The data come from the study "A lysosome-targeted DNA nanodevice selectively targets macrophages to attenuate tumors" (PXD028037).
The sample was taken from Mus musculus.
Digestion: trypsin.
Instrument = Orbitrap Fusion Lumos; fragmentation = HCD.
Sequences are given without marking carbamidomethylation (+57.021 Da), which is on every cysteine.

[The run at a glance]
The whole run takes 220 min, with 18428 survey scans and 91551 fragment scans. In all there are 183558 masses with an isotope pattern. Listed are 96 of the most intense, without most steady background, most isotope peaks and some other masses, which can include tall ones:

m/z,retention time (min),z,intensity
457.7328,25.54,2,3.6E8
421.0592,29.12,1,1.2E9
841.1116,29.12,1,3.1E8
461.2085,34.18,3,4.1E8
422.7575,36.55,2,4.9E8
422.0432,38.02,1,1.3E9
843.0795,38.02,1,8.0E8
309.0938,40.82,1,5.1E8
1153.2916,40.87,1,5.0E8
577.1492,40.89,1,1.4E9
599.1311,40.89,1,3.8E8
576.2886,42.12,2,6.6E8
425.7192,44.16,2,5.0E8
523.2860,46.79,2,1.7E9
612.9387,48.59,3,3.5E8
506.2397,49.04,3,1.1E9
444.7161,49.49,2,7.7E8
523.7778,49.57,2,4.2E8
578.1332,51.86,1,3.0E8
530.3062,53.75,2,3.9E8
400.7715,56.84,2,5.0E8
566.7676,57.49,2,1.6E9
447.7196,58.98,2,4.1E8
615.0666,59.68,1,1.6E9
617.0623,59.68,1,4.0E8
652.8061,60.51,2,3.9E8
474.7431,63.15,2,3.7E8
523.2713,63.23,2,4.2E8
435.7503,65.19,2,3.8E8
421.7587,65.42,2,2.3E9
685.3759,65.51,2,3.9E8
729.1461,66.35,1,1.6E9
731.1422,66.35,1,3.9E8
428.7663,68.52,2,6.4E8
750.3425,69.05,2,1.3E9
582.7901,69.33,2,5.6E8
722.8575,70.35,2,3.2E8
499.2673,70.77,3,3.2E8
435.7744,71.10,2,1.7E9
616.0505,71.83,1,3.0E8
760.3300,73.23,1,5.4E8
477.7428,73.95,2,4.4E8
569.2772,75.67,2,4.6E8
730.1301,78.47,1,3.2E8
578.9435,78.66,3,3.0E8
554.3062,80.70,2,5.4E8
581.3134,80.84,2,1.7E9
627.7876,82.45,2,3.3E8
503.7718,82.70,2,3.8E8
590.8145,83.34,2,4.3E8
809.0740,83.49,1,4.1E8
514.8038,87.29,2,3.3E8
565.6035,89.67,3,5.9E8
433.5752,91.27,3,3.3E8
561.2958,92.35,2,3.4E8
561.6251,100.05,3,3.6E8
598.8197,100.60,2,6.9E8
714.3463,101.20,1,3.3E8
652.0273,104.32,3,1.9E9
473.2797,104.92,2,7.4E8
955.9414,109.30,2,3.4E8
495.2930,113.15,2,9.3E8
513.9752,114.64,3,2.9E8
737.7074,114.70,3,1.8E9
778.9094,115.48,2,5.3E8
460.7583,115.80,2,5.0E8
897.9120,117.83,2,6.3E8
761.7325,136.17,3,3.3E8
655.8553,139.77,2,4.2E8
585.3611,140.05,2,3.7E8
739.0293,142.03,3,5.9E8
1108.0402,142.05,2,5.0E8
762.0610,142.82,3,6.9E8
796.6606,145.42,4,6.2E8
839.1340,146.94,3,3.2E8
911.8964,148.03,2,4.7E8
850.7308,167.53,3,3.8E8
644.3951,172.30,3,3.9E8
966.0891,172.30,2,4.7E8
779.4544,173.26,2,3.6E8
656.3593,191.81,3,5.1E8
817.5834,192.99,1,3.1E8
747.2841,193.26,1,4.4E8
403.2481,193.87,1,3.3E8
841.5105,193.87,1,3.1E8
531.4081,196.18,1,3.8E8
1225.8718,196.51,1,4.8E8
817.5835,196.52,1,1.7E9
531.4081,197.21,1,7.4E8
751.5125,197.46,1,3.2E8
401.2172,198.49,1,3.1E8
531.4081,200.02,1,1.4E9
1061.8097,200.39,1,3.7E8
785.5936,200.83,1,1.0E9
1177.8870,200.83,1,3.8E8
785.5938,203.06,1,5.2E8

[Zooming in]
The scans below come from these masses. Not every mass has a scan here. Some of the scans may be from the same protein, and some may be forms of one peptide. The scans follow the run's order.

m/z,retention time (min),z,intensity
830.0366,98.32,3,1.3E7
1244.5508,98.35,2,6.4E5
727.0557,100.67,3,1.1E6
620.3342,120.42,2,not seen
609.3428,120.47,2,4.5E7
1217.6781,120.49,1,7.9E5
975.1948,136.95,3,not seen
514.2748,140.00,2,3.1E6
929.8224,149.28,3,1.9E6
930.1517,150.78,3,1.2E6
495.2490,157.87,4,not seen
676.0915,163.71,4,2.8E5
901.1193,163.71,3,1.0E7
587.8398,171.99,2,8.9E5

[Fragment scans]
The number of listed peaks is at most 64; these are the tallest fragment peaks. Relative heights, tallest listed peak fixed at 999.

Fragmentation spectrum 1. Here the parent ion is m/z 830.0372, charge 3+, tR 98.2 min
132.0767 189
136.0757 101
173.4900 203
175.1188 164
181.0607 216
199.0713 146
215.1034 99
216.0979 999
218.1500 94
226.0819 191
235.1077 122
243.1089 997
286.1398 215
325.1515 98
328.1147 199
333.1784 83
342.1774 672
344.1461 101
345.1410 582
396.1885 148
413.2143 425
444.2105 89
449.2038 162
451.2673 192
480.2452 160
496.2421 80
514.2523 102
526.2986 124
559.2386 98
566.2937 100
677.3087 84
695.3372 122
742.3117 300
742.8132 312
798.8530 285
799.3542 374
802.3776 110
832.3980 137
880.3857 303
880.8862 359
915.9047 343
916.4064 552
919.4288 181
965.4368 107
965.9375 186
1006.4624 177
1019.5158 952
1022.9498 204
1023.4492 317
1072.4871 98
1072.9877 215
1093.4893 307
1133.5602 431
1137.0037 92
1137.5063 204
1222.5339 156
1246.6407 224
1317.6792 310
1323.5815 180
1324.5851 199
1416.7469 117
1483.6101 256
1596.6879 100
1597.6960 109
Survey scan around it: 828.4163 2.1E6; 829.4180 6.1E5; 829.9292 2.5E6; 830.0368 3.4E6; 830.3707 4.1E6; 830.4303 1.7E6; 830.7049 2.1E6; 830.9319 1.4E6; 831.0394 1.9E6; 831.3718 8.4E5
Fragment ions: b2 (216.0979) | b3 (345.1410) | y15 2+ 13C (916.4064) | y13 2+ 13C (799.3542) | y14 2+ 13C (880.8862) | y15 2+ (915.9047) | y17 2+ 13C (1023.4492) | y12 2+ 13C (742.8132) | y9 (1093.4893) | y14 2+ (880.3857) | y12 2+ (742.3117) | y13 2+ (798.8530) | y12 (1483.6101) | y18 2+ 13C (1072.9877) | int. DVA (286.1398) | y17 2+ (1022.9498) | y19 2+ 13C (1137.5063) | y11 13C (1324.5851) | b3-NH3 (328.1147) | y3 (451.2673) | y16 2+ 13C (965.9375) | y7 (919.4288) | y11 (1323.5815) | y8 (1006.4624) | y1 (175.1188) | int. DVAY (449.2038) | y10 (1222.5339) | b2-NH3 (199.0713) | y6 (832.3980) | y5 (695.3372) | y13 13C (1597.6960) | y16 2+ (965.4368) | int. EVD (344.1461) | Imm-Y (136.0757) | y4 (566.2937) | y13 (1596.6879) | y18 2+ (1072.4871) | b5 (559.2386) | y19 2+ (1137.0037) | b4 (444.2105)
Interpretation: SQEVDVAYICTESSSHEDYIR, probability 99%
Probable second peptide in the scan: NQVALNPQNTVFDAK/2 at m/z 829.93, with y2 (218.1500) | b2 (243.1089) | y3 (333.1784) | b3 (342.1774) | b4 (413.2143) | y4 (480.2452) | b5 (526.2986) | y9 (1019.5158) | y10 (1133.5602) | y11 (1246.6407) | y12 (1317.6792) | y13 (1416.7469)

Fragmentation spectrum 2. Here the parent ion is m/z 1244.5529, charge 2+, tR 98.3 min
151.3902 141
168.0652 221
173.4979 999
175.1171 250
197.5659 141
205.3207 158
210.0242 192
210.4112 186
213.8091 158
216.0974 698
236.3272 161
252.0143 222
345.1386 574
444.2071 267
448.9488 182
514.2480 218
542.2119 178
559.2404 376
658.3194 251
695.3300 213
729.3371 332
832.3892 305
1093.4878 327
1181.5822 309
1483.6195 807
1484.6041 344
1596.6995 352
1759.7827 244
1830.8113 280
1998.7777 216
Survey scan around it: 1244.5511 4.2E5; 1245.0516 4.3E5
Same neutral mass as scan 1, at another charge and at about the same time. Recurring here: scan 1's b4, b5, y1, y5, y6, y9, y12 and y13.
Fragment ions: y12 (1483.6195) | b2 (216.0974) | b3 (345.1386) | b5 (559.2404) | y13 (1596.6995) | b7 (729.3371) | y9 (1093.4878) | y6 (832.3892) | y15 (1830.8113) | b4 (444.2071) | y1 (175.1171) | y14 (1759.7827) | y5 (695.3300) | b5-NH3 (542.2119)
Interpretation: SQEVDVAYICTESSSHEDYIR, probability 99%

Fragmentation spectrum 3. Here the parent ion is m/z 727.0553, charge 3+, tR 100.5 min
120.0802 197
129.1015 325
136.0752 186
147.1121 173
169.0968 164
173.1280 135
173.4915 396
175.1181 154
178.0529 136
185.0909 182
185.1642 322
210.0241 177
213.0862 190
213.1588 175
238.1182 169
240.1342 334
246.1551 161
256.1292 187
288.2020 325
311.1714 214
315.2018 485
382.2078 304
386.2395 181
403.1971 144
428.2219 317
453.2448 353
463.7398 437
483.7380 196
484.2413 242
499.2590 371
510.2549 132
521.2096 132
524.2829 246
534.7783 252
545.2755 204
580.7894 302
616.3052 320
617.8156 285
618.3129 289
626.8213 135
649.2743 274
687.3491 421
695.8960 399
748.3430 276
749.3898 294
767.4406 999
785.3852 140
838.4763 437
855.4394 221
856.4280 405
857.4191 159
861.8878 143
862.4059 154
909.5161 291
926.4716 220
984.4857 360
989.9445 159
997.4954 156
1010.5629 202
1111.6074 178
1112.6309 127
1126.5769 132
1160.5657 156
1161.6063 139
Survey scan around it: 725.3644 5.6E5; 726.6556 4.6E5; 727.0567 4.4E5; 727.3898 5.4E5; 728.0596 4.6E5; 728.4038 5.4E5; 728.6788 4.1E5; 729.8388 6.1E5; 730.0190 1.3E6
Fragment ions: y9 (767.4406) | y3 (315.2018) | y10 (838.4763) | b8 (687.3491) | int. PAAAAA (453.2448) | int. AAP (240.1342) | y1-H2O (129.1015) | b7 (616.3052) | int. PAAAA (382.2078) | y11 (909.5161) | b10 (855.4394) | b11 (926.4716) | int. AAAP (311.1714) | b6 (545.2755) | y12 (1010.5629) | Imm-F (120.0802) | b3 (256.1292) | b2 (185.0909) | y4 (386.2395) | y13 (1111.6074) | y1 (147.1121) | b3-H2O (238.1182) | b4 (403.1971)
Interpretation: PSAFAAAAPAAAATTAAPAAAAAPAK, probability 99%

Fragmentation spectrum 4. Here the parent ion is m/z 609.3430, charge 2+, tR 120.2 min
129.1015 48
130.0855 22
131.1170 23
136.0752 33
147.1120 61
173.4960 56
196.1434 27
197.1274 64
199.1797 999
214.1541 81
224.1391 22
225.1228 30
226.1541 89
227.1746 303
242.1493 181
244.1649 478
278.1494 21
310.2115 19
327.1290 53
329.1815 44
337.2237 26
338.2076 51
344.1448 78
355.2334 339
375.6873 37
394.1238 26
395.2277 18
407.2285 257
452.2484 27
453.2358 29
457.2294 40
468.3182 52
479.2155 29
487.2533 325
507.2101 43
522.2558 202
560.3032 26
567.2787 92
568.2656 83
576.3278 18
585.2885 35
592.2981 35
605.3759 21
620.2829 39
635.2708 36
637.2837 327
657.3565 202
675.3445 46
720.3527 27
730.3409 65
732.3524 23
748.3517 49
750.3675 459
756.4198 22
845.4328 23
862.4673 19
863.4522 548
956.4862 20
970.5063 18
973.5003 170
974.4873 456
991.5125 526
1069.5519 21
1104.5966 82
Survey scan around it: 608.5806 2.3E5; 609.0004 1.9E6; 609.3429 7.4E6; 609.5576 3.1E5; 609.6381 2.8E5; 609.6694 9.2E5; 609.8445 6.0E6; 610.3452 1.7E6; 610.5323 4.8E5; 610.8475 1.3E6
Fragment ions: a2 (199.1797) | y7 (863.4522) | y8 (991.5125) | y2 (244.1649) | y6 (750.3675) | y8-NH3 (974.4873) | b3 (355.2334) | y5 (637.2837) | y8-H2O 2+ (487.2533) | b2 (227.1746) | y3 (407.2285) | y4 (522.2558) | int. IQ (242.1493) | y8-H2O (973.5003) | y2-H2O (226.1541) | y9 (1104.5966) | int. IQ-CO (214.1541) | int. LDD (344.1448) | y1 (147.1120) | b4 (468.3182) | b3-NH3 (338.2076) | y1-H2O (129.1015) | int. LDDY (507.2101) | int. LLDD (457.2294) | y6 2+ (375.6873) | Imm-Y (136.0752) | int. DDY (394.1238) | b3-H2O (337.2237) | y7-H2O (845.4328) | y6-H2O (732.3524) | y1-NH3 (130.0855)
Interpretation: IIQLLDDYPK, probability 99%

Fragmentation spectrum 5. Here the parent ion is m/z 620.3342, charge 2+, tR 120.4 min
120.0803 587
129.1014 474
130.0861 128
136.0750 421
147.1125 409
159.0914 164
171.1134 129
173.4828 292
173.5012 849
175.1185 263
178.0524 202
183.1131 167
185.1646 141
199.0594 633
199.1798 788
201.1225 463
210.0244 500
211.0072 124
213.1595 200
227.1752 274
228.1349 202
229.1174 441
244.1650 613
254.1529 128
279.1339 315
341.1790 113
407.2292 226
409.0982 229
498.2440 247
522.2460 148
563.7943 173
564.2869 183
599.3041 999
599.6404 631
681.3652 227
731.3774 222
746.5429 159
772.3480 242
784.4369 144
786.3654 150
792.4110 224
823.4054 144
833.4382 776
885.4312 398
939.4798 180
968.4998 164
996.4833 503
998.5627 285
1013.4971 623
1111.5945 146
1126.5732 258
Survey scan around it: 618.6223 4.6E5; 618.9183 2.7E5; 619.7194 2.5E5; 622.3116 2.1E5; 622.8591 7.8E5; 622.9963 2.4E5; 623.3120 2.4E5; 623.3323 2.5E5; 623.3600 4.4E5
Compared with scan 4, the neutral mass is about 21.98 Da heavier. Recurring here: that scan's b2, y1, y2 and y3. Shifted by that mass: that scan's y6 to 772.3480, y7 to 885.4312, y8 to 1013.4971, y9 to 1126.5732.
Fragment ions: a2 (199.1798) | b7 (833.4382) | y8 (1013.4971) | y2 (244.1650) | y1-H2O (129.1014) | Imm-Y (136.0750) | y1 (147.1125) | y7 (885.4312) | b2 (227.1752) | y9 (1126.5732) | y8-H2O 2+ (498.2440) | y6 (772.3480) | y3 (407.2292) | y9 2+ (563.7943) | y1-NH3 (130.0861)
Interpretation: IIQLLDDYPK with a sodium ion in place of a proton (+21.982 Da); the site is not settled, probability 90%

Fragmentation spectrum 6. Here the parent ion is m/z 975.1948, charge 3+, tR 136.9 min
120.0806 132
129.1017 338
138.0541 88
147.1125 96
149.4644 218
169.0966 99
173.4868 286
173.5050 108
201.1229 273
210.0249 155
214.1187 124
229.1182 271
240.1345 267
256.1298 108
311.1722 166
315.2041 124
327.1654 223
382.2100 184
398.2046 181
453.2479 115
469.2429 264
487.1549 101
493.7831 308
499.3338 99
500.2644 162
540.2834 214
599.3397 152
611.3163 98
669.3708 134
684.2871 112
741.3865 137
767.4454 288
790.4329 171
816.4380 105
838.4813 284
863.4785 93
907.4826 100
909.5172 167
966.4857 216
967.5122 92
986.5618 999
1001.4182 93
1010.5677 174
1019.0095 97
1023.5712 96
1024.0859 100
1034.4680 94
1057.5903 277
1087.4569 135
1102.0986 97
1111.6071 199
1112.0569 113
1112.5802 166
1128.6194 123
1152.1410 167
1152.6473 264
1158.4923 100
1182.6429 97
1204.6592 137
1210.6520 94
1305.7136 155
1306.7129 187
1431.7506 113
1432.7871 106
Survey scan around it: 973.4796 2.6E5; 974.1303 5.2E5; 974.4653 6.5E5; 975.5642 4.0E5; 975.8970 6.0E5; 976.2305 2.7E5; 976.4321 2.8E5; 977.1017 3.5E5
Relative to scan 3, this peptide measures about 744.42 Da heavier. Recurring here: scan 3's y1, y3, y9, y10, y11, y12 and y13. Moved by the same mass: that scan's b8 to 1431.7506 (b15 here).
Fragment ions: y1-H2O (129.1017) | y9 (767.4454) | y10 (838.4813) | y2-NH3 (201.1229) | int. AAP (240.1345) | y13 (1111.6071) | y16-H2O (1306.7129) | int. PAAAA (382.2100) | y12 (1010.5677) | y11 (909.5172) | int. AAAP (311.1722) | y7 (599.3397) | Imm-F (120.0806) | int. AAA (214.1187) | y3 (315.2041) | int. PAAAAA (453.2479) | b15 (1431.7506) | int. PSA (256.1298) | y14 (1182.6429) | y1 (147.1125)
Interpretation: VKAFLADPSAFAAAAPAAAATTAAPAAAAAPAK, probability 90%

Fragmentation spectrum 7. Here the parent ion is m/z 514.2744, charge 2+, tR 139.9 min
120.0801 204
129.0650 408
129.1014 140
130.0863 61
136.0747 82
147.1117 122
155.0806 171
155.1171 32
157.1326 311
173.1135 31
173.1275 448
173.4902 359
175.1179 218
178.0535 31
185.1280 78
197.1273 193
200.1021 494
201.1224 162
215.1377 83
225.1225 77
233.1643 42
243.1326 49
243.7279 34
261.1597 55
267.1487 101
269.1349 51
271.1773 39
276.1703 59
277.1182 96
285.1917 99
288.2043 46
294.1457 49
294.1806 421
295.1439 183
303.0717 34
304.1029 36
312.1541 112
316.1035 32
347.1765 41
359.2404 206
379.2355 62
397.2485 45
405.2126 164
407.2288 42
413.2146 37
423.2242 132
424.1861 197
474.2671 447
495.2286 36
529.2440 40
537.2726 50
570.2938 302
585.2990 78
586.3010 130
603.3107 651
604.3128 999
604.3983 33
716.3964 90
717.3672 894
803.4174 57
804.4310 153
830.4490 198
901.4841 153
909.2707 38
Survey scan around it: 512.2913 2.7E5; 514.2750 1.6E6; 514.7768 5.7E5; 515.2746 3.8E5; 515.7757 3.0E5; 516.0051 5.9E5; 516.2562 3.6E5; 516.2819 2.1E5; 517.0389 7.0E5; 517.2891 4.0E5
Fragment ions: y5 (603.3107) | y4 (474.2671) | y1 (175.1179) | y3 (359.2404) | a2 (197.1273) | b3 (312.1541) | y6 (716.3964) | y5-H2O (585.2990) | b2 (225.1225) | y7 (803.4174) | b3-H2O (294.1457) | y2 (288.2043) | b4-H2O (407.2288) | y2-NH3 (271.1773)
Interpretation: [-17.0265]-QISLEDALR, probability 99%
Probable second peptide in the scan: GAAIFFEFK/2 at m/z 515.27, with b2 (129.0650) | y1 (147.1117) | b3 (200.1021) | y2 (294.1806) | y3 (423.2242) | y4 (570.2938) | y6 (830.4490) | y7 (901.4841)

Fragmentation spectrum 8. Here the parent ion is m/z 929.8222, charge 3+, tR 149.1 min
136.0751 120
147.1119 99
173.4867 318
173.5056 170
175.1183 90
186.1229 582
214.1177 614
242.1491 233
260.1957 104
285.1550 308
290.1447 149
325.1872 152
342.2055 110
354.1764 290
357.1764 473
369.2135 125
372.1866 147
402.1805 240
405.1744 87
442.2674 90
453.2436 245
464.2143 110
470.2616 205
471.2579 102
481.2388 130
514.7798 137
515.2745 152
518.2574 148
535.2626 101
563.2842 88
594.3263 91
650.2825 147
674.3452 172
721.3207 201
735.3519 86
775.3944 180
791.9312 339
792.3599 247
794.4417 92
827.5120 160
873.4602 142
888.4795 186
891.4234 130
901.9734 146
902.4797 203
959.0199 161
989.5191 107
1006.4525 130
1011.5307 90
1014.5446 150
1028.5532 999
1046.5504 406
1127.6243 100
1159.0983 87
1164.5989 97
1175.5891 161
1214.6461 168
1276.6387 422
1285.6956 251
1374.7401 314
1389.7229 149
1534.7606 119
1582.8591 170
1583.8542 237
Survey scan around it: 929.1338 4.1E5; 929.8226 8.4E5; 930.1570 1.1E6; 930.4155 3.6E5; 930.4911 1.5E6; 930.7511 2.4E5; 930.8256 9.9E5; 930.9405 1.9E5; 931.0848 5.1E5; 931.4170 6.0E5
Fragment ions: y9 (1028.5532) | b2 (214.1177) | a2 (186.1229) | y15 2+ (791.9312) | b3 (285.1550) | b4-H2O (354.1764) | y12 (1285.6956) | b5-H2O (453.2436) | int. CLQ (402.1805) | y15 13C (1583.8542) | int. LQ (242.1491) | y17 2+ 13C (902.4797) | y15 (1582.8591) | y11 (1214.6461) | b4 (372.1866) | y17 2+ (901.9734) | y16 2+ (873.4602) | y9 2+ (514.7798) | y4 (481.2388) | int. PTVA (369.2135) | Imm-Y (136.0751) | y4-NH3 (464.2143) | b5 (471.2579) | y10 (1127.6243) | y1 (147.1119) | y7 (794.4417) | y5 (594.3263) | y9-NH3 (1011.5307) | y21 2+ (1159.0983)
Interpretation: NVASVCLQIGYPTVASVPHSIINGYK, probability 99%
Probable second peptide in the scan: NPLCPLGQTVQSELFR/2 at m/z 929.98, with y1 (175.1183) | b3 (325.1872) | y10 (1164.5989) | y12 (1374.7401) | y13 (1534.7606)

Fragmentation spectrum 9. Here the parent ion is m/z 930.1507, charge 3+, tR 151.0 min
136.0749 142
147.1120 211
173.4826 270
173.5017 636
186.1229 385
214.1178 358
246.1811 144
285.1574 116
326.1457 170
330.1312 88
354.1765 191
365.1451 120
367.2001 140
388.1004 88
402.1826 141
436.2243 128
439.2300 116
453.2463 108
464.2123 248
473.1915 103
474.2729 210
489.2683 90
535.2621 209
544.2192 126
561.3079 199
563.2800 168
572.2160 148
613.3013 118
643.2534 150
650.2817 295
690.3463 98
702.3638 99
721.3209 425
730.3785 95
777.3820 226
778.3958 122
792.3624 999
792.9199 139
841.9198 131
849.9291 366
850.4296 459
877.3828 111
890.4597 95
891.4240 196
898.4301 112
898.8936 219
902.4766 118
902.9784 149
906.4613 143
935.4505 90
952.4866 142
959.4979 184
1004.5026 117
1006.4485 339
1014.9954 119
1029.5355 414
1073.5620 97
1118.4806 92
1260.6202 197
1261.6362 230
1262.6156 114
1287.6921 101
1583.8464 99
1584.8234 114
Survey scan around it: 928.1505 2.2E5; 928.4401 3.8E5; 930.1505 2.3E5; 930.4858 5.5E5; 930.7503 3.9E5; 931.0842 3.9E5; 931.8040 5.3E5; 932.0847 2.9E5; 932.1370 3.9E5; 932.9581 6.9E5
Relative to scan 8, the neutral mass is about 0.99 Da heavier. The peaks in common include scan 8's b2, b3 and y1. Shifted by that mass, divided by the ion's charge: scan 8's y9 to 1029.5355, y15 to 1583.8464, y17 2+ to 902.4766.
Fragment ions: y9 (1029.5355) | a2 (186.1229) | b2 (214.1178) | y4-H2O (464.2123) | y1 (147.1120) | b4-H2O (354.1765) | y17 2+ 13C (902.9784) | Imm-Y (136.0749) | y3 (367.2001) | y7-NH3 (778.3958) | y17 2+ (902.4766) | b3 (285.1574) | b5-H2O (453.2463) | y15 (1583.8464)
Interpretation: NVASVCLQIGYPTVASVPHSIIN[+0.9840]GYK, probability 75%

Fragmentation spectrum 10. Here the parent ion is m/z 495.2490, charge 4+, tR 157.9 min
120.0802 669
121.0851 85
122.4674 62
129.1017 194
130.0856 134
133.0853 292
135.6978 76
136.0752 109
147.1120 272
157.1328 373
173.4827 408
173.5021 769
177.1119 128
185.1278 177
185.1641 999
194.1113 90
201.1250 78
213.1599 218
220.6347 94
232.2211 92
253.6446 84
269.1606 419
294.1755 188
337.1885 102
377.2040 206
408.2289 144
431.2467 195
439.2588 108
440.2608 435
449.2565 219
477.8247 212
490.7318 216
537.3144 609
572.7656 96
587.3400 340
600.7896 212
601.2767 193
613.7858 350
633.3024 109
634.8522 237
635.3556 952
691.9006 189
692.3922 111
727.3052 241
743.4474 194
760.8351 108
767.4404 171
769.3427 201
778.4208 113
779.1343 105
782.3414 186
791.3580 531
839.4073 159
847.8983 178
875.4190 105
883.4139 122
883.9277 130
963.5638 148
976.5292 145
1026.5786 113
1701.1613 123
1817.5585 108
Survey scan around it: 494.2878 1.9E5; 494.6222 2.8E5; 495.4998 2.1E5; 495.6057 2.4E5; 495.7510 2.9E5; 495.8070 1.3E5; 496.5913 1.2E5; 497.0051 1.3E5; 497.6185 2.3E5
Fragment ions: a2 (185.1641) | Imm-F (120.0802) | y13 2+ (791.3580) | y5 (587.3400) | y1 (147.1120) | b2 (213.1599) | y3 (377.2040) | y1-H2O (129.1017) | y5 2+ (294.1755) | y13-H2O 2+ (782.3414) | y14 2+ (847.8983) | y1-NH3 (130.0856) | y15 2+ (883.4139) | Imm-Y (136.0752) | Imm-F 13C (121.0851)
Interpretation: VLALSVETEYTFPLTEK, carrying a calcium ion in place of two protons (+37.947 Da) at an undetermined site, probability 40%

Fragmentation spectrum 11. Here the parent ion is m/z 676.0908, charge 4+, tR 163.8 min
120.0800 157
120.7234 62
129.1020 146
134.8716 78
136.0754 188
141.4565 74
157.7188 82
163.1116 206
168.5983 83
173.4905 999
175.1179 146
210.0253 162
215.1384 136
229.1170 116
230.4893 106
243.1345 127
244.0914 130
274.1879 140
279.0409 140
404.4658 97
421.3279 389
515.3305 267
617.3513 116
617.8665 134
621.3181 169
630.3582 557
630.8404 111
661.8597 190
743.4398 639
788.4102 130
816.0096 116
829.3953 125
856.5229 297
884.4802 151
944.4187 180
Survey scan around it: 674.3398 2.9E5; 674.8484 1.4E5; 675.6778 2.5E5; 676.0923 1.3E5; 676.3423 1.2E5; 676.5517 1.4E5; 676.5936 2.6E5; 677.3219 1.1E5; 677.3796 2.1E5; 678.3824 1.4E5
Fragment ions: y6 (743.4398) | y5 (630.3582) | y7 (856.5229) | y4 (515.3305) | b8 (944.4187) | y1 (175.1179) | y2 (274.1879) | a2 (215.1384) | b2 (243.1345) | b7 (829.3953)
Interpretation: LEDKDDLDVTELSNEELLDQLVR, probability 90%

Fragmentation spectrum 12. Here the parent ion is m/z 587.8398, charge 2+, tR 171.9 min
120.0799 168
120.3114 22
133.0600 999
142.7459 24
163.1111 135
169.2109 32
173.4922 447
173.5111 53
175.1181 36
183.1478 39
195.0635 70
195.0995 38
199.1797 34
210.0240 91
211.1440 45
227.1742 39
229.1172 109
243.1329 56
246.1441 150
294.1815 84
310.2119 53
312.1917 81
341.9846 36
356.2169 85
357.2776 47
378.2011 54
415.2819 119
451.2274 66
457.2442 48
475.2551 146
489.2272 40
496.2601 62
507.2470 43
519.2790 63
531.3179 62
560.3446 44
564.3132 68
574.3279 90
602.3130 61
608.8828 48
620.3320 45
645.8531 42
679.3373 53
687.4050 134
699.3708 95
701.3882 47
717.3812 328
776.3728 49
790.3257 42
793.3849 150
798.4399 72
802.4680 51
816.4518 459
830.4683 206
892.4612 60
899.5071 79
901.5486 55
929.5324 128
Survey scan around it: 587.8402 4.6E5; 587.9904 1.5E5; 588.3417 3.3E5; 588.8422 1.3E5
Fragment ions: y1 (133.0600) | b7 (816.4518) | int. PITYLE (717.3812) | y2 (246.1441) | int. PITY (475.2551) | b6 (687.4050) | b8 (929.5324) | y2-NH3 (229.1172) | b5 (574.3279) | int. LEL (356.2169) | int. PIT-H2O (294.1815) | int. PIT (312.1917) | b7-H2O (798.4399) | int. YLEL (519.2790) | int. ITY (378.2011) | b3 (310.2119) | int. TYLE (507.2470)
Interpretation: VPITYLELLN, probability 99%

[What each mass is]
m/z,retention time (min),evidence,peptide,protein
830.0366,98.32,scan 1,SQEVDVAYICTESSSHEDYIR,Blvra
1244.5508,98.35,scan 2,SQEVDVAYICTESSSHEDYIR,Blvra
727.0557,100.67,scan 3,PSAFAAAAPAAAATTAAPAAAAAPAK,Rplp0
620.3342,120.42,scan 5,"IIQLLDDYPK and a sodium ion in place of a proton (+21.982 Da), position not fixed by the fragments",Rplp0
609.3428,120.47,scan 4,IIQLLDDYPK,Rplp0
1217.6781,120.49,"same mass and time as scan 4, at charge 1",IIQLLDDYPK,Rplp0
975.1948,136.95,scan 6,VKAFLADPSAFAAAAPAAAATTAAPAAAAAPAK,Rplp0
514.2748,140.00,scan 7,[-17.0265]-QISLEDALR,Blvra
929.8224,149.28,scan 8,NVASVCLQIGYPTVASVPHSIINGYK,Rplp0
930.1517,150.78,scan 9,NVASVCLQIGYPTVASVPHSIIN[+0.9840]GYK (uncertain),"Rplp0, if the peptide is right"
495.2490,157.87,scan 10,VLALSVETEYTFPLTEK with a calcium ion in place of two protons (+37.947 Da); the site is not settled (only a guess),"Rplp0, if the peptide is right"
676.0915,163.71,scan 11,LEDKDDLDVTELSNEELLDQLVR,Tmpo
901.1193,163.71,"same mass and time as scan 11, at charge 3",LEDKDDLDVTELSNEELLDQLVR,Tmpo
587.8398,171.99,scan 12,VPITYLELLN,Sh3glb1

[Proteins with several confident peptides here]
- Scans 1, 2 and 7: 2 peptides of Biliverdin reductase A (Blvra, Q9CY64). These scans cover residues 55-84 of its 295 residues.
- Scans 3, 4, 5, 6 and 8: 4 peptides of Large ribosomal subunit protein uL10 (Rplp0, P14869). These scans cover residues 17-26, 221-246 and 265-297 of its 317 residues. Scans 9 and 10 may belong here too.